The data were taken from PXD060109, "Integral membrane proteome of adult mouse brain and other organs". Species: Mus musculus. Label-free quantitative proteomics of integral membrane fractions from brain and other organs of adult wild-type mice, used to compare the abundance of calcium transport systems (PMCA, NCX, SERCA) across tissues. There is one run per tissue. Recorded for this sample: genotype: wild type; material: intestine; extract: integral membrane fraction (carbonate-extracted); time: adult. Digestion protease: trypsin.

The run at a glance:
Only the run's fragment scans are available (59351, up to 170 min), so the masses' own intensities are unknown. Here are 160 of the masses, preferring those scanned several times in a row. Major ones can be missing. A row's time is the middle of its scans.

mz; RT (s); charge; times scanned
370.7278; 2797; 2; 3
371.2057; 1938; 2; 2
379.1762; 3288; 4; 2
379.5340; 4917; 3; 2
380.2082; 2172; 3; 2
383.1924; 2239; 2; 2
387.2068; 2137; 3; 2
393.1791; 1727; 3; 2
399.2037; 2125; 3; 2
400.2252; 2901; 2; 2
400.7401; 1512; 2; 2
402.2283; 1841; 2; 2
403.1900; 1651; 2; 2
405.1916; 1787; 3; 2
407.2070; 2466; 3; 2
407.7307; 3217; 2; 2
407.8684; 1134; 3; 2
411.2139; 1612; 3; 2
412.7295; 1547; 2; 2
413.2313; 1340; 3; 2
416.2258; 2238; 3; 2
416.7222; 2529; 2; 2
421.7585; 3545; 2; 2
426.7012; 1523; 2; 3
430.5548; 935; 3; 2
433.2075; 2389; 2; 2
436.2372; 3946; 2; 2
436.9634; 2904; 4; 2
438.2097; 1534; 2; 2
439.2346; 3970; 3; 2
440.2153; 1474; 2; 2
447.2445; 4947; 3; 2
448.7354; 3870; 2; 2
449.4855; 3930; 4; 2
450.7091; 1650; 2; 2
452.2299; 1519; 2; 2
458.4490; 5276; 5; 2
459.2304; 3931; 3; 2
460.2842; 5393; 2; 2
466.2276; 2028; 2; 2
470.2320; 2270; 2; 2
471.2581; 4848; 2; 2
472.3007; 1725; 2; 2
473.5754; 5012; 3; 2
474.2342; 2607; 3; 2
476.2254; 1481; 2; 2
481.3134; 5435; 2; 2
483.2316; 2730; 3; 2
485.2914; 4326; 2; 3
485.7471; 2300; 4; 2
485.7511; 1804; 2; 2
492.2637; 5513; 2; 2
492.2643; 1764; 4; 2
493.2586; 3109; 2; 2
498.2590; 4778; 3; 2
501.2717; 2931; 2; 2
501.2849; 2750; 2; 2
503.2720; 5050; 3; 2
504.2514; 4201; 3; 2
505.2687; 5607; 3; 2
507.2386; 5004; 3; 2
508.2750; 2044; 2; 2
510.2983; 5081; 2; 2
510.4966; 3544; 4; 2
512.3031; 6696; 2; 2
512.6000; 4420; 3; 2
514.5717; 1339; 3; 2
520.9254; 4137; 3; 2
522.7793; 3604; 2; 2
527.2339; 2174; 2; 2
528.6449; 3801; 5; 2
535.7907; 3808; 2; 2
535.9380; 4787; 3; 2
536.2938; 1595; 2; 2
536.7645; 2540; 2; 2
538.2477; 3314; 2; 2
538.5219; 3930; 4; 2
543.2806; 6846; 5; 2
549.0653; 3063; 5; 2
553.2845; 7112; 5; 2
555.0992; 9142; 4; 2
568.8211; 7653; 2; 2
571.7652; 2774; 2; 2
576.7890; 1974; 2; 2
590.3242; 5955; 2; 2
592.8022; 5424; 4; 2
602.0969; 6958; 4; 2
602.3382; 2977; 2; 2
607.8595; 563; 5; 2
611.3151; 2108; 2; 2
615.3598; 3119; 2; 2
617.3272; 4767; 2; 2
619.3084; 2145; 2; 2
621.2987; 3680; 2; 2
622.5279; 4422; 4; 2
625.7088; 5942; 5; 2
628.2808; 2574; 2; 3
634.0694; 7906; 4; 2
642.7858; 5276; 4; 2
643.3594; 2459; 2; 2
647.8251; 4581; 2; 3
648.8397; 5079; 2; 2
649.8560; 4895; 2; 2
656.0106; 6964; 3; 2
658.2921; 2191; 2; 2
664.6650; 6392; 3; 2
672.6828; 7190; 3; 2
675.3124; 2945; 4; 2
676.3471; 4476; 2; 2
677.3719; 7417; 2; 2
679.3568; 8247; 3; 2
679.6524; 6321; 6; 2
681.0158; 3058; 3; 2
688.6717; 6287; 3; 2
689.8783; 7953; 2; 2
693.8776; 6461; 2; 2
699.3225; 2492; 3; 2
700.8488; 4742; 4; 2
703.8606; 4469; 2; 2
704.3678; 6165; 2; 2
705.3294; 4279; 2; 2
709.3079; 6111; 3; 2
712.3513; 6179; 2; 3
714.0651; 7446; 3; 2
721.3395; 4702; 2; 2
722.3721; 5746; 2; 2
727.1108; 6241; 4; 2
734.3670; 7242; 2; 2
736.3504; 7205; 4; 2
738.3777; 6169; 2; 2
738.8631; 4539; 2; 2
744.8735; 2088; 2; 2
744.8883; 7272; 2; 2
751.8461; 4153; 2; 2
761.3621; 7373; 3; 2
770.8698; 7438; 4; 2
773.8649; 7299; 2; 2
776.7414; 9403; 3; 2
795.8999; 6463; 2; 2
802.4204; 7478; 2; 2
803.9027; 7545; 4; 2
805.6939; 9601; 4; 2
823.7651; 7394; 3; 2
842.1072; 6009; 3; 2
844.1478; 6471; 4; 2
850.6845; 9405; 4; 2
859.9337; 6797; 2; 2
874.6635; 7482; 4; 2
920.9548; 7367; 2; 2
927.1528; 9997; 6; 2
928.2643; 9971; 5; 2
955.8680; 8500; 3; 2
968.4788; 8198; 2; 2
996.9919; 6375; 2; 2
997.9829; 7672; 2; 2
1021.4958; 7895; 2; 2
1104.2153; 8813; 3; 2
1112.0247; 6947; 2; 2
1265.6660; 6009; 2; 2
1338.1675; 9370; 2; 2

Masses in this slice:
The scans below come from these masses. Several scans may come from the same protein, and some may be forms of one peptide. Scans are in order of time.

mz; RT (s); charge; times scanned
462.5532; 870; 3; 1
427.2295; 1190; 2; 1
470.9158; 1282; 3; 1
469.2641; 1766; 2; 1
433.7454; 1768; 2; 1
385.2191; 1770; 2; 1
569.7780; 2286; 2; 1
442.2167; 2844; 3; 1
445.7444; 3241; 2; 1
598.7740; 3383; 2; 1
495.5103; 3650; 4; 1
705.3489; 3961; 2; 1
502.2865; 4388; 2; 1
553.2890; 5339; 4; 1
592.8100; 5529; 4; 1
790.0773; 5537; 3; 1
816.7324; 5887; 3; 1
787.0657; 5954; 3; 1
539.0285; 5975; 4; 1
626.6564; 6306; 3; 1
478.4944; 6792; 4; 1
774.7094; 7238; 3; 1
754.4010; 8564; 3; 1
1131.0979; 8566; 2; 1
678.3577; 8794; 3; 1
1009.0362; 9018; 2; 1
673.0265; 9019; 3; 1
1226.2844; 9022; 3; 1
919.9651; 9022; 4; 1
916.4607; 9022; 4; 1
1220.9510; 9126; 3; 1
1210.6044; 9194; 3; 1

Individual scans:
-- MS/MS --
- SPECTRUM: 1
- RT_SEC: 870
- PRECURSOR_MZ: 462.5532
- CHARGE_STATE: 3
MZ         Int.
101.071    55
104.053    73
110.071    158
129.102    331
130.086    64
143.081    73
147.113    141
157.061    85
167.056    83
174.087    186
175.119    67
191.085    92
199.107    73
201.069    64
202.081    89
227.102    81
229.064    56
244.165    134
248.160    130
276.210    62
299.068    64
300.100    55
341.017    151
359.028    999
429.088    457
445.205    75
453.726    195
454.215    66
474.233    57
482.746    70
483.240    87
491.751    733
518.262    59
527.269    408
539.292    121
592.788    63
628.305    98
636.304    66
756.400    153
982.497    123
Interpretation: NSMAPEKENHTK 0.99
From: Heme oxygenase 2 (Hmox2, O70252)
Interpreted peaks: 147.113 is y1 | 248.160 is y2 | 628.305 is y5 | 756.400 is y6 | 982.497 is y8 | 491.751 is y8++ | 527.269 is y9++ | 592.788 is y10++ | 636.304 is y11++ | 202.081 is b2 | 129.102 is y1-H2O | 130.086 is y1-NH3 | 482.746 is y8-H2O++ | 483.240 is y8-NH3++ | 518.262 is y9-H2O++ | 174.087 is a2 | 199.107 is internal-PE-CO | 227.102 is internal-PE | 104.053 is imm. M | 110.071 is imm. H

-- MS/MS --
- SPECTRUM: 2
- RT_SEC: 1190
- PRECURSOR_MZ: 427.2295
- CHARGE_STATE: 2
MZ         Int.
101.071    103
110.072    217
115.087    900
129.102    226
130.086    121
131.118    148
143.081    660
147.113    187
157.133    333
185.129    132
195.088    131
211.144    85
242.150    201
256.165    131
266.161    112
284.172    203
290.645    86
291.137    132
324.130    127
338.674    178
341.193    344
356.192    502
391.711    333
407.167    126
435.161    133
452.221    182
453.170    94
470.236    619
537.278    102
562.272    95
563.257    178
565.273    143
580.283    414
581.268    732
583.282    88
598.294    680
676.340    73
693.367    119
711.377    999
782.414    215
Interpretation: AALQEGHK 0.99
From: Large neutral amino acids transporter small subunit 4 (Slc43a2, Q8CGA3)
Interpreted peaks: 147.113 is y1 | 284.172 is y2 | 341.193 is y3 | 470.236 is y4 | 598.294 is y5 | 711.377 is y6 | 356.192 is y6++ | 782.414 is y7 | 391.711 is y7++ | 143.081 is b2 | 256.165 is b3 | 129.102 is y1-H2O | 130.086 is y1-NH3 | 266.161 is y2-H2O | 452.221 is y4-H2O | 580.283 is y5-H2O | 581.268 is y5-NH3 | 290.645 is y5-H2O++ | 291.137 is y5-NH3++ | 693.367 is y6-H2O | 115.087 is a2 | 157.133 is internal-AL-CO | 185.129 is internal-AL | 195.088 is internal-GH | 242.150 is internal-LQ | 324.130 is internal-EGH | 101.071 is imm. Q | 110.072 is imm. H

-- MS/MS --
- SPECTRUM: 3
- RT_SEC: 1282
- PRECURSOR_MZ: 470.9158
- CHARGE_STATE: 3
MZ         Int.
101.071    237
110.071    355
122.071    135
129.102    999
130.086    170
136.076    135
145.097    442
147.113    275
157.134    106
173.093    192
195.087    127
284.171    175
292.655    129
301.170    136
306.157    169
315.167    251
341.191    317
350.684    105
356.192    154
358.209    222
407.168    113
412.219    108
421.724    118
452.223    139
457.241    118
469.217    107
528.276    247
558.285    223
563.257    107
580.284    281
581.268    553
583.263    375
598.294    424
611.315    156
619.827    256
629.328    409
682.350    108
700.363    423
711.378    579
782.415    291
Against scan 2, the neutral mass is about 557.28 Da heavier. Shared peaks include that scan's y1, y2, y3, y5, y6, y6++ and y7. Shifted by that mass: scan 2's b2 to 700.363 (b7 here).
Interpretation: TAKEQAALQEGHK 0.99
From: Large neutral amino acids transporter small subunit 4 (Slc43a2, Q8CGA3)
Interpreted peaks: 147.113 is y1 | 284.171 is y2 | 341.191 is y3 | 598.294 is y5 | 711.378 is y6 | 356.192 is y6++ | 782.415 is y7 | 619.827 is y11++ | 173.093 is b2 | 558.285 is b5 | 629.328 is b6 | 315.167 is b6++ | 700.363 is b7 | 350.684 is b7++ | 129.102 is y1-H2O | 130.086 is y1-NH3 | 452.223 is y4-H2O | 580.284 is y5-H2O | 581.268 is y5-NH3 | 412.219 is b4-H2O | 611.315 is b6-H2O | 306.157 is b6-H2O++ | 682.350 is b7-H2O | 145.097 is a2 | 195.087 is internal-GH | 457.241 is internal-AKEQ | 101.071 is imm. Q | 110.071 is imm. H

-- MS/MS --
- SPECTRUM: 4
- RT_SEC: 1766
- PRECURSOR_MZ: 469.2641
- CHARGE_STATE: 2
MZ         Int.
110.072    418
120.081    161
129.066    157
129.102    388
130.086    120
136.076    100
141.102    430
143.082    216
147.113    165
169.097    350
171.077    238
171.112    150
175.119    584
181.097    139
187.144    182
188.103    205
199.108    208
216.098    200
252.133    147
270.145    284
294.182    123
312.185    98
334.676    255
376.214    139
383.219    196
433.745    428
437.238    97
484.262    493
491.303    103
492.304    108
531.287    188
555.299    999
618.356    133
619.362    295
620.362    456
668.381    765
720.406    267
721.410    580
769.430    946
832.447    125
Interpretation: APTLATAHR 0.99
From: Large neutral amino acids transporter small subunit 4 (Slc43a2, Q8CGA3)
Interpreted peaks: 175.119 is y1 | 383.219 is y3 | 484.262 is y4 | 555.299 is y5 | 668.381 is y6 | 769.430 is y7 | 433.745 is y8++ | 169.097 is b2 | 270.145 is b3 | 376.214 is y7-H2O++ | 252.133 is b3-H2O | 141.102 is a2 | 171.112 is internal-PT-CO | 181.097 is internal-PT-H2O | 199.108 is internal-PT | 110.072 is imm. H

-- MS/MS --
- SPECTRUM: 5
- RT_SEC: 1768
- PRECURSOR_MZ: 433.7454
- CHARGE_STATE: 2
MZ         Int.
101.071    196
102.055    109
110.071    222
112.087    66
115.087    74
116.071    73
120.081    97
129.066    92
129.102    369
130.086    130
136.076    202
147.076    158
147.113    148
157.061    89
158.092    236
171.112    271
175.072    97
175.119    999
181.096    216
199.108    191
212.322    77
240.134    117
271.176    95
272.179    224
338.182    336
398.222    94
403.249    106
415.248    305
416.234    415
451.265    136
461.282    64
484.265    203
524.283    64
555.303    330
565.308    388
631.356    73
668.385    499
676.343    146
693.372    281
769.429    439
Compared with scan 4, this peptide measures about 71.04 Da lighter. Recurring here: scan 4's y1, y4, y6 and y7. Shifted by that mass: that scan's b3 to 199.108 (b2 here).
Interpretation: PTLATAHR 0.99
From: Large neutral amino acids transporter small subunit 4 (Slc43a2, Q8CGA3)
Interpreted peaks: 175.119 is y1 | 484.265 is y4 | 668.385 is y6 | 769.429 is y7 | 199.108 is b2 | 158.092 is y1-NH3 | 181.096 is b2-H2O | 171.112 is a2 | 110.071 is imm. H | 112.087 is imm. R-NH3

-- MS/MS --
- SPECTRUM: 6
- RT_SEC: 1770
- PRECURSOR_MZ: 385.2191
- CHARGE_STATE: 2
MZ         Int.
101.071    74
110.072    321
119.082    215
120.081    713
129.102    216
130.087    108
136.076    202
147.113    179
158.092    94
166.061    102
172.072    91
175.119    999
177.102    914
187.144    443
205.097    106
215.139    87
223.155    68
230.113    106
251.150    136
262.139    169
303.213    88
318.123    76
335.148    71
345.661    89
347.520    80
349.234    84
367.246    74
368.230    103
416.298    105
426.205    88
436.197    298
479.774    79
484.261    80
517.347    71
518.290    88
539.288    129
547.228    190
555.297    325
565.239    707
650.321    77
Against scan 4, this peptide measures about 168.09 Da lighter. Shared peaks include that scan's y1, y4 and y5.
Interpretation: TLATAHR 0.90
From: Large neutral amino acids transporter small subunit 4 (Slc43a2, Q8CGA3)
Interpreted peaks: 175.119 is y1 | 484.261 is y4 | 555.297 is y5 | 215.139 is b2 | 158.092 is y1-NH3 | 187.144 is a2 | 110.072 is imm. H

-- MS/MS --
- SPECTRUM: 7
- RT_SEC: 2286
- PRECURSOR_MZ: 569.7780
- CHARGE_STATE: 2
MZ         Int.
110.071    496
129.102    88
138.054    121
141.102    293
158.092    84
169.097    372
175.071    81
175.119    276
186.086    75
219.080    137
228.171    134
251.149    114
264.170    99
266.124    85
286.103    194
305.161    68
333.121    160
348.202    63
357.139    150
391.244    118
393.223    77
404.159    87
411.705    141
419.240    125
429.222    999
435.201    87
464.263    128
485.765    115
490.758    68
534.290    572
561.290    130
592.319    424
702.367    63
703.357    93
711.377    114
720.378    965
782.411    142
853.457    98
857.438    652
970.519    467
Interpretation: not identified

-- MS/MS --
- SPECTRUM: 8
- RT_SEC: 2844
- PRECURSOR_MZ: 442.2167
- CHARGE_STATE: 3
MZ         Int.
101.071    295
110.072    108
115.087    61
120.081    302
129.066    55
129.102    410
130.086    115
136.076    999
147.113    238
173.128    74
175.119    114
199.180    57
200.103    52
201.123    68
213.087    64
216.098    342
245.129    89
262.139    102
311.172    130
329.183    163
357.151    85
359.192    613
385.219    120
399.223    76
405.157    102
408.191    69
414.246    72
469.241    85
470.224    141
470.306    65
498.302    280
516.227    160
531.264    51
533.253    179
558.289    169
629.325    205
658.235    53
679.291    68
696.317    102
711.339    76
Interpretation: KC[+57.0215]PFYAAQPDK 0.99
From: Heme oxygenase 2 (Hmox2, O70252)
Interpreted peaks: 147.113 is y1 | 262.139 is y2 | 359.192 is y3 | 558.289 is y5 | 629.325 is y6 | 533.253 is b4 | 696.317 is b5 | 129.102 is y1-H2O | 130.086 is y1-NH3 | 469.241 is y4-H2O | 516.227 is b4-NH3 | 679.291 is b5-NH3 | 200.103 is internal-AQ | 213.087 is internal-PD | 245.129 is internal-PF | 405.157 is internal-C[+57.0215]PF | 408.191 is internal-PFY | 101.071 is imm. Q | 120.081 is imm. F | 136.076 is imm. Y

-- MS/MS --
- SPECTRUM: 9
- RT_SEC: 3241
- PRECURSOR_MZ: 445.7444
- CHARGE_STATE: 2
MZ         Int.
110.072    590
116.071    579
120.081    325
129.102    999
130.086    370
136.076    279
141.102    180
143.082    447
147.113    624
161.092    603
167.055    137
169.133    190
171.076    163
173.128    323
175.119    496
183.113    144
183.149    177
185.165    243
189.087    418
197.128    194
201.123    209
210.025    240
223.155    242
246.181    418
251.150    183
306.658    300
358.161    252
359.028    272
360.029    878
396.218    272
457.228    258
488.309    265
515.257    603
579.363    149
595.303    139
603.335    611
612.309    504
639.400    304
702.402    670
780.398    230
Interpretation: STVDLEVK 0.99
From: Large neutral amino acids transporter small subunit 4 (Slc43a2, Q8CGA3)
Interpreted peaks: 147.113 is y1 | 246.181 is y2 | 488.309 is y4 | 603.335 is y5 | 702.402 is y6 | 189.087 is b2 | 129.102 is y1-H2O | 130.086 is y1-NH3 | 171.076 is b2-H2O | 161.092 is a2 | 358.161 is internal-DLE | 457.228 is internal-VDLE

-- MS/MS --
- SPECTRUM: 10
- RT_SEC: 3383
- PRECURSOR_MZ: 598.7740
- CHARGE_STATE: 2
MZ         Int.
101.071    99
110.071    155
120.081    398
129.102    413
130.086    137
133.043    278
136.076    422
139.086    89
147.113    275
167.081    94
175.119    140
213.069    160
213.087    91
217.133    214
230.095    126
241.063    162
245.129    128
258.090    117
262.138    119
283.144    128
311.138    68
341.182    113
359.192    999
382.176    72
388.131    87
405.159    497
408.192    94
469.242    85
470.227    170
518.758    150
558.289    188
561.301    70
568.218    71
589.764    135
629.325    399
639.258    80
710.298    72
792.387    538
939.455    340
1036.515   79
Against scan 8, the neutral mass is about 128.09 Da lighter. Shared peaks include that scan's y1, y2, y3, y5 and y6. Shifted by that mass: scan 8's b4 to 405.159 (b3 here), b5 to 568.218 (b4 here).
Interpretation: C[+57.0215]PFYAAQPDK 0.99
From: Heme oxygenase 2 (Hmox2, O70252)
Interpreted peaks: 147.113 is y1 | 262.138 is y2 | 359.192 is y3 | 558.289 is y5 | 629.325 is y6 | 792.387 is y7 | 939.455 is y8 | 470.227 is y8++ | 1036.515 is y9 | 518.758 is y9++ | 258.090 is b2 | 405.159 is b3 | 568.218 is b4 | 639.258 is b5 | 710.298 is b6 | 129.102 is y1-H2O | 130.086 is y1-NH3 | 341.182 is y3-H2O | 469.242 is y4-H2O | 133.043 is a1 | 230.095 is a2 | 589.764 is prec-H2O++ | 213.087 is internal-PD | 217.133 is internal-PF-CO | 245.129 is internal-PF | 283.144 is internal-FY-CO | 311.138 is internal-FY | 382.176 is internal-FYA | 408.192 is internal-PFY | 101.071 is imm. Q | 120.081 is imm. F | 136.076 is imm. Y

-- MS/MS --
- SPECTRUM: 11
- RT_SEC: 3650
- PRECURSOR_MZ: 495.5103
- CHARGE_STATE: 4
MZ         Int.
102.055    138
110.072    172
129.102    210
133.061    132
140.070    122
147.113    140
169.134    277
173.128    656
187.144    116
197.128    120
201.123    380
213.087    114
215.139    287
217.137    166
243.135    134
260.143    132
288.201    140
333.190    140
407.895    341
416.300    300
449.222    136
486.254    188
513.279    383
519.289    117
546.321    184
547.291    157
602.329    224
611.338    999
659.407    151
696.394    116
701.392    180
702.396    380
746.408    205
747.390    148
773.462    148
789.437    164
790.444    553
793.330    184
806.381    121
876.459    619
Interpretation: ETLEDGLPVHDGKGDIRK 0.90
From: Heme oxygenase 2 (Hmox2, O70252)
Interpreted peaks: 147.113 is y1 | 416.300 is y3 | 773.462 is y7 | 513.279 is y9++ | 611.338 is y11++ | 407.895 is y11+++ | 696.394 is y13++ | 129.102 is y1-H2O | 602.329 is y11-H2O++ | 213.087 is b2-H2O | 102.055 is a1 | 110.072 is imm. H

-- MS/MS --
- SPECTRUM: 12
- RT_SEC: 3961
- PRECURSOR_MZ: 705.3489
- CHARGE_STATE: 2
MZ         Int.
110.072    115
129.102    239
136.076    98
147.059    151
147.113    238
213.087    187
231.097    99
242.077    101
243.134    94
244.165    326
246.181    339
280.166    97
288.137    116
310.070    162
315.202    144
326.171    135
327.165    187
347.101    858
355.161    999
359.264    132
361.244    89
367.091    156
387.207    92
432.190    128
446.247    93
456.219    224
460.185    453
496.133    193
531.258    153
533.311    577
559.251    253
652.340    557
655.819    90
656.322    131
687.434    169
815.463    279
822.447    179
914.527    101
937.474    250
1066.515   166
Interpretation: ETLEDGLPVHDGK 0.99
From: Heme oxygenase 2 (Hmox2, O70252)
Interpreted peaks: 147.113 is y1 | 456.219 is y4 | 652.340 is y6 | 822.447 is y8 | 937.474 is y9 | 1066.515 is y10 | 231.097 is b2 | 129.102 is y1-H2O | 213.087 is b2-H2O | 326.171 is b3-H2O | 110.072 is imm. H

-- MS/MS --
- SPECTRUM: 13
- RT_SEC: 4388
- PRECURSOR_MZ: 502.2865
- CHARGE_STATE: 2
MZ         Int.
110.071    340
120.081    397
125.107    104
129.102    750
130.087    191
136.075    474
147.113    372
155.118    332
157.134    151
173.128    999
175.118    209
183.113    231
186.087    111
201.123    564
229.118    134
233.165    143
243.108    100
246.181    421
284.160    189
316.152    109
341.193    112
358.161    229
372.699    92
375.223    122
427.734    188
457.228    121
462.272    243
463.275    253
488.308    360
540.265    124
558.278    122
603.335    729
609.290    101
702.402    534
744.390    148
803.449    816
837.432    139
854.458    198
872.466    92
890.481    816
Against scan 9, the neutral mass is about 113.08 Da heavier. Recurring here: scan 9's y1, y2, y4, y5 and y6.
Interpretation: LSTVDLEVK 0.99
From: Large neutral amino acids transporter small subunit 4 (Slc43a2, Q8CGA3)
Interpreted peaks: 147.113 is y1 | 246.181 is y2 | 375.223 is y3 | 488.308 is y4 | 603.335 is y5 | 702.402 is y6 | 803.449 is y7 | 890.481 is y8 | 201.123 is b2 | 129.102 is y1-H2O | 130.087 is y1-NH3 | 872.466 is y8-H2O | 183.113 is b2-H2O | 284.160 is b3-H2O | 173.128 is a2 | 229.118 is internal-DL | 316.152 is internal-TVD | 358.161 is internal-DLE | 457.228 is internal-VDLE

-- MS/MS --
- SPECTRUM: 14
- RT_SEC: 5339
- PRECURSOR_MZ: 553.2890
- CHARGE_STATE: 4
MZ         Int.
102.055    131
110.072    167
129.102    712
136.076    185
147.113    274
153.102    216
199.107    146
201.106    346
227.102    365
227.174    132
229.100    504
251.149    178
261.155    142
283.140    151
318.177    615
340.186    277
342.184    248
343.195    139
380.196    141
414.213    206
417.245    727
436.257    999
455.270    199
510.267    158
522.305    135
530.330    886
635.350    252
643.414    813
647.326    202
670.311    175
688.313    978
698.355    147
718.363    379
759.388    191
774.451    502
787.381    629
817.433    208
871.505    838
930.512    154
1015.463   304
Interpretation: IHYVGQNEPELLVAHAYTR 0.99
From: Heme oxygenase 2 (Hmox2, O70252)
Interpreted peaks: 510.267 is y4 | 647.326 is y5 | 718.363 is y6 | 817.433 is y7 | 930.512 is y8 | 522.305 is y9++ | 635.350 is y11++ | 251.149 is b2 | 414.213 is b3 | 698.355 is b6 | 102.055 is imm. E | 110.072 is imm. H | 136.076 is imm. Y
Likely interfering peptide: VKDTEDVPMILVGNK, 3+, precursor 553.30. Ions: 147.113 is y1 | 261.155 is y2 | 318.177 is y3 | 343.195 is b3 | 417.245 is y4 | 530.330 is y5 | 643.414 is y6 | 688.313 is b6 | 774.451 is y7 | 787.381 is b7 | 871.505 is y8

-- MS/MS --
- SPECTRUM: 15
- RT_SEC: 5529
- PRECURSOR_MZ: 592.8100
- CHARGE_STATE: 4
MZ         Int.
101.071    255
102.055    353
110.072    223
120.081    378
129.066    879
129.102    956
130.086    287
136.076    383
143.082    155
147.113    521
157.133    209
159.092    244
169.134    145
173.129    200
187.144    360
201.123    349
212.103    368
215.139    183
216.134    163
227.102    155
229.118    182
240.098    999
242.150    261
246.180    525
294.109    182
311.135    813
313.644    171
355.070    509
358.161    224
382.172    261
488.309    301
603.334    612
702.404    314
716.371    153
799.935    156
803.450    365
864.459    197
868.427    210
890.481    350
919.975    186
Against scan 13, the neutral mass is about 1364.65 Da heavier. The peaks in common include scan 13's y1, y2, y4, y5, y6, y7 and y8.
Interpretation: EQAALQEGHKLC[+57.0215]LSTVDLEVK 0.90
From: Large neutral amino acids transporter small subunit 4 (Slc43a2, Q8CGA3)
Interpreted peaks: 147.113 is y1 | 246.180 is y2 | 488.309 is y4 | 603.334 is y5 | 702.404 is y6 | 803.450 is y7 | 890.481 is y8 | 799.935 is y14++ | 864.459 is y15++ | 129.102 is y1-H2O | 130.086 is y1-NH3 | 919.975 is y16-NH3++ | 240.098 is b2-H2O | 311.135 is b3-H2O | 382.172 is b4-H2O | 102.055 is a1 | 143.082 is internal-AA | 173.129 is internal-LS-CO | 201.123 is internal-LS | 229.118 is internal-DL | 242.150 is internal-LQ | 358.161 is internal-DLE | 101.071 is imm. Q | 110.072 is imm. H

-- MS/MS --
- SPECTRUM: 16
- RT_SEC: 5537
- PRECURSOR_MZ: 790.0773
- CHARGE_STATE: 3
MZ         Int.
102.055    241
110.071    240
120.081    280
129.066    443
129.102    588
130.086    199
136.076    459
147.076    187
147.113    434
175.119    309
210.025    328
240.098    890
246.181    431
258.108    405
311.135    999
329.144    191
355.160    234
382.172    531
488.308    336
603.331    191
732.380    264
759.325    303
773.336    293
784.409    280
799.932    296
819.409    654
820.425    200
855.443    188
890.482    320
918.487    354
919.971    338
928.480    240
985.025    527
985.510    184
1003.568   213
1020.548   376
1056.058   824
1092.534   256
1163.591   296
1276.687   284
The same neutral mass as scan 15, in a different charge state and at about the same time. Recurring here: scan 15's y1, y2, y4, y5, y8 and y14++.
Interpretation: EQAALQEGHKLC[+57.0215]LSTVDLEVK 0.99
From: Large neutral amino acids transporter small subunit 4 (Slc43a2, Q8CGA3)
Interpreted peaks: 147.113 is y1 | 246.181 is y2 | 488.308 is y4 | 603.331 is y5 | 890.482 is y8 | 1003.568 is y9 | 1163.591 is y10 | 1276.687 is y11 | 799.932 is y14++ | 928.480 is y16++ | 985.025 is y17++ | 1020.548 is y18++ | 1056.058 is y19++ | 258.108 is b2 | 329.144 is b3 | 1092.534 is b10 | 129.102 is y1-H2O | 130.086 is y1-NH3 | 855.443 is y15-H2O++ | 919.971 is y16-NH3++ | 240.098 is b2-H2O | 311.135 is b3-H2O | 382.172 is b4-H2O | 102.055 is a1 | 784.409 is prec-NH3+++ | 110.071 is imm. H

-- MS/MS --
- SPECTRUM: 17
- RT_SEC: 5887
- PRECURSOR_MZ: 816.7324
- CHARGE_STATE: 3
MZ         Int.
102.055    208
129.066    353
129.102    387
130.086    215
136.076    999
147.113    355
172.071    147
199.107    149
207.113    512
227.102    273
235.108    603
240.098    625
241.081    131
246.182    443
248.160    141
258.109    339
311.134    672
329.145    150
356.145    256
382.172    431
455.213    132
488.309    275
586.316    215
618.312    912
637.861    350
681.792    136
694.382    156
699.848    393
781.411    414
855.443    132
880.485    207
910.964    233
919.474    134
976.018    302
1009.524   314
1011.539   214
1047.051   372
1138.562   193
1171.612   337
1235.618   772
Against scan 15, the neutral mass is about 79.96 Da heavier. The peaks in common include scan 15's y1, y2 and y4.
Interpretation: EQAALQEGHKLC[+57.0215]LS[+79.9663]TVDLEVK 0.75; else EQAALQEGHKLC[+57.0215]LST[+79.9663]VDLEVK 0.10
From: Large neutral amino acids transporter small subunit 4 (Slc43a2, Q8CGA3)
Interpreted peaks, taking the likeliest candidate: 147.113 is y1 | 246.182 is y2 | 488.309 is y4 | 258.109 is b2 | 329.145 is b3 | 129.102 is y1-H2O | 130.086 is y1-NH3 | 855.443 is y15-H3PO4++ | 919.474 is y16-H3PO4++ | 976.018 is y17-H3PO4++ | 1011.539 is y18-H3PO4++ | 1047.051 is y19-H3PO4++ | 240.098 is b2-H2O | 241.081 is b2-NH3 | 311.134 is b3-H2O | 382.172 is b4-H2O | 102.055 is a1

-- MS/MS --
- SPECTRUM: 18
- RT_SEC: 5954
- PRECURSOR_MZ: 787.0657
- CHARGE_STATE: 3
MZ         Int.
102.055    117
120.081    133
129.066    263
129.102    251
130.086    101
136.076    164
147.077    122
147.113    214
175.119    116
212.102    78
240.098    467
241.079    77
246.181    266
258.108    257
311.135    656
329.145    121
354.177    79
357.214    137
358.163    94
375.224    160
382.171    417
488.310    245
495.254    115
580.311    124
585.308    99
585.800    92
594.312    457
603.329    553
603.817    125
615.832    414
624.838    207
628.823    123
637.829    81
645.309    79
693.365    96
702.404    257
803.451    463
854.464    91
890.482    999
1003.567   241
Relative to scan 16, the neutral mass is about 9.03 Da lighter. The peaks in common include that scan's b2, b3, y1, y2, y4, y5, y8 and y9.
Interpretation: EQAALQEGHKLC[+47.9847]LSTVDLEVK 0.65
From: Large neutral amino acids transporter small subunit 4 (Slc43a2, Q8CGA3), if the peptide is right
Interpreted peaks: 147.113 is y1 | 246.181 is y2 | 375.224 is y3 | 488.310 is y4 | 603.329 is y5 | 702.404 is y6 | 803.451 is y7 | 890.482 is y8 | 1003.567 is y9 | 258.108 is b2 | 329.145 is b3 | 129.102 is y1-H2O | 130.086 is y1-NH3 | 357.214 is y3-H2O | 240.098 is b2-H2O | 241.079 is b2-NH3 | 311.135 is b3-H2O | 382.171 is b4-H2O | 495.254 is b5-H2O | 594.312 is b11-H2O++ | 102.055 is a1 | 358.163 is internal-DLE

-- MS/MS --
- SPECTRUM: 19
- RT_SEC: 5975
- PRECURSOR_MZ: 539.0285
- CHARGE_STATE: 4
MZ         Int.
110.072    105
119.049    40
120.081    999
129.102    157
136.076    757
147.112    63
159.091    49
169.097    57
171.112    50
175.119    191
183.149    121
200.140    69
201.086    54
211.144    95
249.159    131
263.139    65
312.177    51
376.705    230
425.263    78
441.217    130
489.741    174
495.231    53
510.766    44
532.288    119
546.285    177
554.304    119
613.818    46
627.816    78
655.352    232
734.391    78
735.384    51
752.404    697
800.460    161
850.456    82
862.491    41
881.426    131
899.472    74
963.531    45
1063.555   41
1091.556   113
Interpretation: NKDHPAFAPLYFPTELHR 0.98
From: Heme oxygenase 2 (Hmox2, O70252)
Interpreted peaks: 175.119 is y1 | 312.177 is y2 | 425.263 is y3 | 554.304 is y4 | 655.352 is y5 | 752.404 is y6 | 376.705 is y6++ | 899.472 is y7 | 495.231 is b4 | 881.426 is b8 | 441.217 is b8++ | 489.741 is b9++ | 1091.556 is b10 | 546.285 is b10++ | 627.816 is b11++ | 734.391 is y6-H2O | 735.384 is y6-NH3 | 169.097 is internal-PA | 183.149 is internal-PL-CO | 211.144 is internal-PL | 110.072 is imm. H | 120.081 is imm. F | 136.076 is imm. Y

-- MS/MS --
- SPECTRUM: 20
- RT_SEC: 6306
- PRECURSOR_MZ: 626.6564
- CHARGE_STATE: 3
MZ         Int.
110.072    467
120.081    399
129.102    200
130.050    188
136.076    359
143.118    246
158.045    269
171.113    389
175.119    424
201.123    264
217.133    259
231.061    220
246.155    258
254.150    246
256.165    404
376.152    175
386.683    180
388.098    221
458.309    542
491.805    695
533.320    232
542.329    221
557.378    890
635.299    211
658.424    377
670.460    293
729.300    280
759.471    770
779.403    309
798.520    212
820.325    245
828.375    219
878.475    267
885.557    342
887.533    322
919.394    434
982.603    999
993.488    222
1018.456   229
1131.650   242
Interpretation: GTLGGSNC[+57.0215]PFQTTVAVLR 0.90
From: Heme oxygenase 2 (Hmox2, O70252)
Interpreted peaks: 175.119 is y1 | 458.309 is y4 | 557.378 is y5 | 658.424 is y6 | 759.471 is y7 | 887.533 is y8 | 1131.650 is y10 | 254.150 is b3-H2O | 729.300 is b8-H2O | 120.081 is imm. F

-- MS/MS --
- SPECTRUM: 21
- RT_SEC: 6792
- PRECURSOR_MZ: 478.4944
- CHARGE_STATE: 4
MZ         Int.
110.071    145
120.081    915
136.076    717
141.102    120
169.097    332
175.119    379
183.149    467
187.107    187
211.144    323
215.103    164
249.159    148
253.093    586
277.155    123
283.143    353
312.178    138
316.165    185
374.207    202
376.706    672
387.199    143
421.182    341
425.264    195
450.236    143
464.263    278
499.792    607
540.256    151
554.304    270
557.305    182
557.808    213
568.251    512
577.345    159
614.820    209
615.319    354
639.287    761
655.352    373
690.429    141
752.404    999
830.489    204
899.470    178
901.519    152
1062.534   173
Relative to scan 19, the neutral mass is about 242.14 Da lighter. Shared peaks include scan 19's y1, y2, y3, y4, y5, y6, y6++ and y7. Shifted by that mass: scan 19's b4 to 253.093 (b2 here), b8 to 639.287 (b6 here).
Interpretation: DHPAFAPLYFPTELHR 0.99
From: Heme oxygenase 2 (Hmox2, O70252)
Interpreted peaks: 175.119 is y1 | 312.178 is y2 | 425.264 is y3 | 554.304 is y4 | 655.352 is y5 | 752.404 is y6 | 376.706 is y6++ | 899.470 is y7 | 450.236 is y7++ | 1062.534 is y8 | 253.093 is b2 | 421.182 is b4 | 568.251 is b5 | 639.287 is b6 | 540.256 is a5 | 141.102 is internal-PA-CO | 169.097 is internal-PA | 183.149 is internal-PL-CO | 211.144 is internal-PL | 249.159 is internal-LY-CO | 277.155 is internal-LY | 316.165 is internal-PAF | 374.207 is internal-PLY | 387.199 is internal-PAFA | 110.071 is imm. H | 120.081 is imm. F | 136.076 is imm. Y

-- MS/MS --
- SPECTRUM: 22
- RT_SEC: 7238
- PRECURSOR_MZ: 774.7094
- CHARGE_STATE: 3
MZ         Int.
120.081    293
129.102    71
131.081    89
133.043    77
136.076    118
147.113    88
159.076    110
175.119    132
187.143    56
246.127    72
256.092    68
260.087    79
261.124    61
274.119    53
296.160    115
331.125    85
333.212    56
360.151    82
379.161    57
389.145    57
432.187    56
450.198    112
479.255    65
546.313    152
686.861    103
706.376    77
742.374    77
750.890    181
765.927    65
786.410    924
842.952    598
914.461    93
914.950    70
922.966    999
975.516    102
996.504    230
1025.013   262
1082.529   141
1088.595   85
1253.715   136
Interpretation: ASDGFC[+57.0215]IAQNIELIEDSQRR 0.99
From: Lymphocyte antigen 6C1 (Ly6c1, P0CW02) (or a close relative)
Interpreted peaks: 175.119 is y1 | 546.313 is y4 | 686.861 is y11++ | 750.890 is y12++ | 786.410 is y13++ | 842.952 is y14++ | 922.966 is y15++ | 996.504 is y16++ | 1025.013 is y17++ | 1082.529 is y18++ | 159.076 is b2 | 331.125 is b4 | 742.374 is y12-NH3++ | 914.461 is y15-NH3++ | 256.092 is b3-H2O | 131.081 is a2 | 260.087 is internal-SDG | 120.081 is imm. F | 133.043 is imm. C(cam)

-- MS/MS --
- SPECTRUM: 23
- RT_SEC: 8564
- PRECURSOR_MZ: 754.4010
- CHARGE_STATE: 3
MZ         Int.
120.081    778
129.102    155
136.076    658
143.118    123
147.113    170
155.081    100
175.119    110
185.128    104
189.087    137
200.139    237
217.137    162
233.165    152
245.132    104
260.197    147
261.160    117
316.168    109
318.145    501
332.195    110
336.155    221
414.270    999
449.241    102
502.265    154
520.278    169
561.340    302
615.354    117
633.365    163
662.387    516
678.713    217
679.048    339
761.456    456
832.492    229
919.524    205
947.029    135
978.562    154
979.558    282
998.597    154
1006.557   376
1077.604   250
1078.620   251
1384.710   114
Interpretation: STFIALMIGSYASSAVTFPGIK 0.99
From: Large neutral amino acids transporter small subunit 4 (Slc43a2, Q8CGA3)
Interpreted peaks: 147.113 is y1 | 260.197 is y2 | 414.270 is y4 | 561.340 is y5 | 662.387 is y6 | 761.456 is y7 | 832.492 is y8 | 919.524 is y9 | 1006.557 is y10 | 1077.604 is y11 | 1384.710 is y14 | 189.087 is b2 | 336.155 is b3 | 449.241 is b4 | 520.278 is b5 | 633.365 is b6 | 129.102 is y1-H2O | 318.145 is b3-H2O | 502.265 is b5-H2O | 615.354 is b6-H2O | 155.081 is internal-PG | 185.128 is internal-IA | 217.137 is internal-LM-CO | 233.165 is internal-FI-CO | 245.132 is internal-LM | 261.160 is internal-FI | 316.168 is internal-ALM | 332.195 is internal-FIA | 120.081 is imm. F | 136.076 is imm. Y

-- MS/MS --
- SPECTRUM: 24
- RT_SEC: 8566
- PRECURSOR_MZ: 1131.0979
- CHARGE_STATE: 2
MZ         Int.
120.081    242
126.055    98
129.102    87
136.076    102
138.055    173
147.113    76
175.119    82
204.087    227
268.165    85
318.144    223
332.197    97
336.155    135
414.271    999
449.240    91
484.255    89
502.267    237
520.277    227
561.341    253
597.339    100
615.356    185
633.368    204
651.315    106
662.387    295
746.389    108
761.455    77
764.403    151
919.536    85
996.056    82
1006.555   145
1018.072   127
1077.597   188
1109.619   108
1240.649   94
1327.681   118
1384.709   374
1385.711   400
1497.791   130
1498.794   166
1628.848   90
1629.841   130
Same neutral mass as scan 23, at another charge and at about the same time. Shared peaks include that scan's y4, y5, y6, y7, y9, y10, y11 and y14.
Interpretation: STFIALMIGSYASSAVTFPGIK 0.99
From: Large neutral amino acids transporter small subunit 4 (Slc43a2, Q8CGA3)
Interpreted peaks: 147.113 is y1 | 414.271 is y4 | 561.341 is y5 | 662.387 is y6 | 761.455 is y7 | 919.536 is y9 | 1006.555 is y10 | 1077.597 is y11 | 1240.649 is y12 | 1327.681 is y13 | 1384.709 is y14 | 1497.791 is y15 | 1628.848 is y16 | 336.155 is b3 | 449.240 is b4 | 520.277 is b5 | 633.368 is b6 | 764.403 is b7 | 129.102 is y1-H2O | 318.144 is b3-H2O | 502.267 is b5-H2O | 615.356 is b6-H2O | 746.389 is b7-H2O | 268.165 is internal-PGI | 332.197 is internal-FIA | 120.081 is imm. F | 136.076 is imm. Y | 1385.711 is y14 M+1 | 1498.794 is y15 M+1 | 1629.841 is y16 M+1

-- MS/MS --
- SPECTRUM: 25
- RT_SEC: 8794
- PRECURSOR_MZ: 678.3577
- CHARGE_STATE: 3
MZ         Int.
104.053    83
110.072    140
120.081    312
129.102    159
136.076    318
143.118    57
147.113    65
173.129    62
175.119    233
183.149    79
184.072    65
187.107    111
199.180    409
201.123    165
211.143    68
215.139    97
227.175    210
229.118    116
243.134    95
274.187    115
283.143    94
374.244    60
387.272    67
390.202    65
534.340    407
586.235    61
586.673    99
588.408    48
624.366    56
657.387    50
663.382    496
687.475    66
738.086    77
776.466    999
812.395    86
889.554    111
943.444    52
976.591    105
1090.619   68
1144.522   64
Interpretation: LIFYM[+15.9949]GAMNSILEFLVR 0.80; else LIFYMGAM[+15.9949]NSILEFLVR 0.20
From: Large neutral amino acids transporter small subunit 4 (Slc43a2, Q8CGA3)
Interpreted peaks, taking the likeliest candidate: 175.119 is y1 | 274.187 is y2 | 387.272 is y3 | 534.340 is y4 | 663.382 is y5 | 776.466 is y6 | 889.554 is y7 | 976.591 is y8 | 1090.619 is y9 | 227.175 is b2 | 374.244 is b3 | 812.395 is b7 | 943.444 is b8 | 1144.522 is b10 | 199.180 is a2 | 173.129 is internal-SI-CO | 201.123 is internal-SI | 215.139 is internal-LE-CO | 243.134 is internal-LE | 390.202 is internal-LEF | 104.053 is imm. M | 120.081 is imm. F | 136.076 is imm. Y

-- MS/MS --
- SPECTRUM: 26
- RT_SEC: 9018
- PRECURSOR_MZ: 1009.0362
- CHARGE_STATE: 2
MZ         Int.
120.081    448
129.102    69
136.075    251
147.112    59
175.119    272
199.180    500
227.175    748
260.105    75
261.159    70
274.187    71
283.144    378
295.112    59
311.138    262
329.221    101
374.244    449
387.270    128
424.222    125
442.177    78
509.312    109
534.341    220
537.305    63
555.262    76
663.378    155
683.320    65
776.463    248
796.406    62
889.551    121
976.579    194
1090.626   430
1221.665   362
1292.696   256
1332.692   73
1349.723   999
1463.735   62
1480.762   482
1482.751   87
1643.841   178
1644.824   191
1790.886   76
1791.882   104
Interpretation: LIFYMGAMNSILEFLVR 0.99
From: Large neutral amino acids transporter small subunit 4 (Slc43a2, Q8CGA3)
Interpreted peaks: 175.119 is y1 | 274.187 is y2 | 387.270 is y3 | 534.341 is y4 | 663.378 is y5 | 776.463 is y6 | 889.551 is y7 | 976.579 is y8 | 1090.626 is y9 | 1221.665 is y10 | 1292.696 is y11 | 1349.723 is y12 | 1480.762 is y13 | 1643.841 is y14 | 1790.886 is y15 | 227.175 is b2 | 374.244 is b3 | 537.305 is b4 | 796.406 is b7 | 1332.692 is y12-NH3 | 1463.735 is y13-NH3 | 199.180 is a2 | 509.312 is a4 | 260.105 is internal-MGA | 261.159 is internal-IF | 283.144 is internal-FY-CO | 295.112 is internal-YM | 311.138 is internal-FY | 424.222 is internal-IFY | 442.177 is internal-FYM | 555.262 is internal-IFYM | 120.081 is imm. F | 136.075 is imm. Y | 1791.882 is y15 M+1

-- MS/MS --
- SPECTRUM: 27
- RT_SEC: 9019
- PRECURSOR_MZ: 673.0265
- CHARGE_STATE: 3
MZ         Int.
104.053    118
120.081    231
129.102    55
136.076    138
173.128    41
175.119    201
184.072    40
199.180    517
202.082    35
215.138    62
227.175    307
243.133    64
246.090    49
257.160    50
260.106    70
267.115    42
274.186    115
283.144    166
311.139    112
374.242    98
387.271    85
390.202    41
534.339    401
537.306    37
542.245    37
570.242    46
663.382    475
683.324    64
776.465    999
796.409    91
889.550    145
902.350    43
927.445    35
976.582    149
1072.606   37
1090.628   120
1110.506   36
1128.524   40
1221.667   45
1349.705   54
Same neutral mass as scan 26, at another charge and at about the same time. The peaks in common include scan 26's y3, y4, y5, y6, y7, y8, y9 and y10.
Interpretation: LIFYMGAMNSILEFLVR 0.99
From: Large neutral amino acids transporter small subunit 4 (Slc43a2, Q8CGA3)
Interpreted peaks: 175.119 is y1 | 274.186 is y2 | 387.271 is y3 | 534.339 is y4 | 663.382 is y5 | 776.465 is y6 | 889.550 is y7 | 976.582 is y8 | 1090.628 is y9 | 1221.667 is y10 | 227.175 is b2 | 374.242 is b3 | 537.306 is b4 | 796.409 is b7 | 927.445 is b8 | 1128.524 is b10 | 257.160 is y2-NH3 | 1072.606 is y9-H2O | 1110.506 is b10-H2O | 199.180 is a2 | 184.072 is internal-NS-H2O | 202.082 is internal-NS | 215.138 is internal-LE-CO | 243.133 is internal-LE | 246.090 is internal-MN | 260.106 is internal-MGA | 283.144 is internal-FY-CO | 311.139 is internal-FY | 390.202 is internal-LEF | 104.053 is imm. M | 120.081 is imm. F | 136.076 is imm. Y

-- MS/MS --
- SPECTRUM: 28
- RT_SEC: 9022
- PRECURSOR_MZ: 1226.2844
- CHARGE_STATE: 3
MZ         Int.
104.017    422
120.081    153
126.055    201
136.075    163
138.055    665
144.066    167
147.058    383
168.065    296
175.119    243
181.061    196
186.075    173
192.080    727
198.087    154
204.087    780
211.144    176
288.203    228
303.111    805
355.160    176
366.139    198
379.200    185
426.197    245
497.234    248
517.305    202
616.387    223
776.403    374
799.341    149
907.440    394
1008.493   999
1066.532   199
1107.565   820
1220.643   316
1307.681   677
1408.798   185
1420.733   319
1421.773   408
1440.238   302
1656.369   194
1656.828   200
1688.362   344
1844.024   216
Interpretation: C[+71.0371]QPDAAAAPSFM[+15.9949]HSVFSPLLVLSLVTMC[+57.0215]VTQLR 0.30
From: Large neutral amino acids transporter small subunit 4 (Slc43a2, Q8CGA3), if the peptide is right
Interpreted peaks: 175.119 is y1 | 288.203 is y2 | 517.305 is y4 | 616.387 is y5 | 776.403 is y6 | 907.440 is y7 | 1008.493 is y8 | 1107.565 is y9 | 1220.643 is y10 | 1307.681 is y11 | 303.111 is b2 | 799.341 is b8 | 147.058 is a1 | 211.144 is internal-PL | 355.160 is internal-PDAA | 426.197 is internal-PDAAA | 497.234 is internal-PDAAAA | 120.081 is imm. F

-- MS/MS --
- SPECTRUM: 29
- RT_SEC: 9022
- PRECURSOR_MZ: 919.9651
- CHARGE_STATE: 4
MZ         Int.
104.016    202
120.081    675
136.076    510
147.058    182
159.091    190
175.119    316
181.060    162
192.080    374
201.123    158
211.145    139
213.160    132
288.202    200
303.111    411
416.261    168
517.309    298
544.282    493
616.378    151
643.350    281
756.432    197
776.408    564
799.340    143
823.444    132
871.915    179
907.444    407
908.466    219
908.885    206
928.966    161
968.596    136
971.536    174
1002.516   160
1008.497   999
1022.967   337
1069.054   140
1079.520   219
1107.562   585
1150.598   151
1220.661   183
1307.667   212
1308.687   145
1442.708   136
Interpretation: C[+71.0371]QPDAAAAPSFM[+15.9949]HSVFSPLLVLSLVTMC[+57.0215]VTQLR 0.30
From: Large neutral amino acids transporter small subunit 4 (Slc43a2, Q8CGA3), if the peptide is right
Interpreted peaks: 175.119 is y1 | 288.202 is y2 | 416.261 is y3 | 517.309 is y4 | 616.378 is y5 | 776.408 is y6 | 907.444 is y7 | 1008.497 is y8 | 1107.562 is y9 | 303.111 is b2 | 799.340 is b8 | 1022.967 is b19++ | 908.885 is b17-H2O++ | 1442.708 is b27-NH3++ | 147.058 is a1 | 201.123 is internal-LS | 211.145 is internal-PL | 213.160 is internal-LV | 120.081 is imm. F

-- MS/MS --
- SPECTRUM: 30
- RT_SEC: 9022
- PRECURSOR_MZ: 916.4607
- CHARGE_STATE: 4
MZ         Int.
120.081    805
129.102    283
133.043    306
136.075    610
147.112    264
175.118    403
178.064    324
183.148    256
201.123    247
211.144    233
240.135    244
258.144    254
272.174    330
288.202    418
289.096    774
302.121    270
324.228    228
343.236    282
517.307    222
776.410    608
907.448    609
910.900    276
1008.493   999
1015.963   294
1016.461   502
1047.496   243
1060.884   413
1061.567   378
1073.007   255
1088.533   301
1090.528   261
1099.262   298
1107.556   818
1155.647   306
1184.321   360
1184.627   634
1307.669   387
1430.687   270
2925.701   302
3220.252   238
Interpretation: C[+57.0215]QPDAAAAPSFM[+15.9949]HSVFSPLLVLSLVTMC[+57.0215]VTQLR 0.90
From: Large neutral amino acids transporter small subunit 4 (Slc43a2, Q8CGA3)
Interpreted peaks: 175.118 is y1 | 288.202 is y2 | 517.307 is y4 | 776.410 is y6 | 907.448 is y7 | 1008.493 is y8 | 1107.556 is y9 | 1307.669 is y11 | 289.096 is b2 | 910.900 is b17++ | 1015.963 is b19++ | 1090.528 is y9-NH3 | 133.043 is a1 | 183.148 is internal-PL-CO | 201.123 is internal-LS | 211.144 is internal-PL | 240.135 is internal-AAP | 324.228 is internal-PLL | 120.081 is imm. F | 1016.461 is b19++ M+1

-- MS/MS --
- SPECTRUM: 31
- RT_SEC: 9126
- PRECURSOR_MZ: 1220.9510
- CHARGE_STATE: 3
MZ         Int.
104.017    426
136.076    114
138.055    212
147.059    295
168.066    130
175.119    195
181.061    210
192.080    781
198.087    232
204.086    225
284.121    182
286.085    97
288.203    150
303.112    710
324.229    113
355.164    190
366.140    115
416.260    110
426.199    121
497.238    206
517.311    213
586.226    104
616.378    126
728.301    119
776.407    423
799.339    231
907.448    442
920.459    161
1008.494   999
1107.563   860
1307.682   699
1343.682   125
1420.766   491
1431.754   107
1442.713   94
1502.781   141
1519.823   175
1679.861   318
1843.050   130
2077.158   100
Compared with scan 30, the neutral mass is about 1.98 Da lighter. Shared peaks include scan 30's y1, y2, y4, y6, y7, y8, y9 and y11.
Interpretation: C[+71.0371]QPDAAAAPSFMHSVFSPLLVLSLVTMC[+57.0215]VTQLR 0.75
From: Large neutral amino acids transporter small subunit 4 (Slc43a2, Q8CGA3), if the peptide is right
Interpreted peaks: 175.119 is y1 | 288.203 is y2 | 416.260 is y3 | 517.311 is y4 | 616.378 is y5 | 776.407 is y6 | 907.448 is y7 | 1008.494 is y8 | 1107.563 is y9 | 1307.682 is y11 | 1420.766 is y12 | 1519.823 is y13 | 1843.050 is y16 | 2077.158 is y18 | 1431.754 is y25++ | 1502.781 is y27++ | 1679.861 is y31++ | 303.112 is b2 | 586.226 is b5 | 728.301 is b7 | 799.339 is b8 | 286.085 is b2-NH3 | 147.059 is a1 | 284.121 is internal-PDA | 324.229 is internal-PLL | 426.199 is internal-PDAAA | 497.238 is internal-PDAAAA

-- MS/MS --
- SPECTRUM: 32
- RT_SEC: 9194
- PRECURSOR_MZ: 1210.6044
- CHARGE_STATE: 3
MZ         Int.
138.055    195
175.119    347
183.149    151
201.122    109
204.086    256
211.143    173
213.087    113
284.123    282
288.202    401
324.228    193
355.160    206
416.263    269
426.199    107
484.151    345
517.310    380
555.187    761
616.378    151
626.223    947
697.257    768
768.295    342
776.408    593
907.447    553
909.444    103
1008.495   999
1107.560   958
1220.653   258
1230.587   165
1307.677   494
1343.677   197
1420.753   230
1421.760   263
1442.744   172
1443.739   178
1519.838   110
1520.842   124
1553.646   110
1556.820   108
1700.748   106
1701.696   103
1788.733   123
Relative to scan 30, this peptide measures about 33.02 Da lighter. Recurring here: scan 30's y1, y2, y4, y6, y7, y8, y9 and y11.
Interpretation: C[+57.0215]Q[-17.0265]PDAAAAPSFMHSVFSPLLVLSLVTMC[+57.0215]VTQLR 0.70
From: Large neutral amino acids transporter small subunit 4 (Slc43a2, Q8CGA3), if the peptide is right
Interpreted peaks: 175.119 is y1 | 288.202 is y2 | 416.263 is y3 | 517.310 is y4 | 616.378 is y5 | 776.408 is y6 | 907.447 is y7 | 1008.495 is y8 | 1107.560 is y9 | 1220.653 is y10 | 1307.677 is y11 | 1420.753 is y12 | 1519.838 is y13 | 484.151 is b4 | 555.187 is b5 | 626.223 is b6 | 697.257 is b7 | 768.295 is b8 | 1553.646 is b15 | 183.149 is internal-PL-CO | 201.122 is internal-LS | 211.143 is internal-PL | 213.087 is internal-PD | 284.123 is internal-PDA | 324.228 is internal-PLL | 355.160 is internal-PDAA | 426.199 is internal-PDAAA | 1421.760 is y12 M+1 | 1520.842 is y13 M+1

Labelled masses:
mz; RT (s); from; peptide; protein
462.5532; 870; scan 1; NSMAPEKENHTK; Hmox2
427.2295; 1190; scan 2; AALQEGHK; Slc43a2
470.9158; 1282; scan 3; TAKEQAALQEGHK; Slc43a2
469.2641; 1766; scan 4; APTLATAHR; Slc43a2
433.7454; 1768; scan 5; PTLATAHR; Slc43a2
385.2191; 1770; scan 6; TLATAHR; Slc43a2
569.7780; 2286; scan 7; unknown; -
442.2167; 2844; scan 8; KC[+57.0215]PFYAAQPDK; Hmox2
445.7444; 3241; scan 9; STVDLEVK; Slc43a2
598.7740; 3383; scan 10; C[+57.0215]PFYAAQPDK; Hmox2
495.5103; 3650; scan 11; ETLEDGLPVHDGKGDIRK; Hmox2
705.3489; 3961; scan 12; ETLEDGLPVHDGK; Hmox2
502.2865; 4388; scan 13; LSTVDLEVK; Slc43a2
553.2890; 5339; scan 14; IHYVGQNEPELLVAHAYTR; Hmox2
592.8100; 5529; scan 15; EQAALQEGHKLC[+57.0215]LSTVDLEVK; Slc43a2
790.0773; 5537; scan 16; EQAALQEGHKLC[+57.0215]LSTVDLEVK; Slc43a2
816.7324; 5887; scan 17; EQAALQEGHKLC[+57.0215]LS[+79.9663]TVDLEVK (site uncertain); Slc43a2
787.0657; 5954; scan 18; EQAALQEGHKLC[+47.9847]LSTVDLEVK (uncertain); Slc43a2, if the peptide is right
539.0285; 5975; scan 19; NKDHPAFAPLYFPTELHR; Hmox2
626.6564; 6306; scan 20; GTLGGSNC[+57.0215]PFQTTVAVLR; Hmox2
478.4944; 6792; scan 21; DHPAFAPLYFPTELHR; Hmox2
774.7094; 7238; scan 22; ASDGFC[+57.0215]IAQNIELIEDSQRR; Ly6c1 (or a close relative)
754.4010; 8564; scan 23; STFIALMIGSYASSAVTFPGIK; Slc43a2
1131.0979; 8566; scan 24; STFIALMIGSYASSAVTFPGIK; Slc43a2
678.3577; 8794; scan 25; LIFYM[+15.9949]GAMNSILEFLVR (site uncertain); Slc43a2
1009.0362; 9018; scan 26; LIFYMGAMNSILEFLVR; Slc43a2
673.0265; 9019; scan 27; LIFYMGAMNSILEFLVR; Slc43a2
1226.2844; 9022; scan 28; C[+71.0371]QPDAAAAPSFM[+15.9949]HSVFSPLLVLSLVTMC[+57.0215]VTQLR (only a guess); Slc43a2, if the peptide is right
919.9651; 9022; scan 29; C[+71.0371]QPDAAAAPSFM[+15.9949]HSVFSPLLVLSLVTMC[+57.0215]VTQLR (only a guess); Slc43a2, if the peptide is right
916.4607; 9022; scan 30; C[+57.0215]QPDAAAAPSFM[+15.9949]HSVFSPLLVLSLVTMC[+57.0215]VTQLR; Slc43a2
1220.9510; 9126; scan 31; C[+71.0371]QPDAAAAPSFMHSVFSPLLVLSLVTMC[+57.0215]VTQLR (uncertain); Slc43a2, if the peptide is right
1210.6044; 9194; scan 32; C[+57.0215]Q[-17.0265]PDAAAAPSFMHSVFSPLLVLSLVTMC[+57.0215]VTQLR (uncertain); Slc43a2, if the peptide is right

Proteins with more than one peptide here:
- Scans 1, 8, 10, 11, 12, 14, 19, 20 and 21: 9 peptides of Heme oxygenase 2 (Hmox2, O70252). These scans cover residues 17-28, 87-104, 137-155 and 246-291 of its 315 residues.
- Scans 2, 3, 4, 5, 6, 9, 13, 15, 16, 17, 23, 24, 25, 26, 27 and 30: 11 peptides of Large neutral amino acids transporter small subunit 4 (Slc43a2, Q8CGA3). These scans cover residues 2-10, 177-198 and 281-354 of its 568 residues. Scans 18, 28, 29, 31 and 32 may belong here too.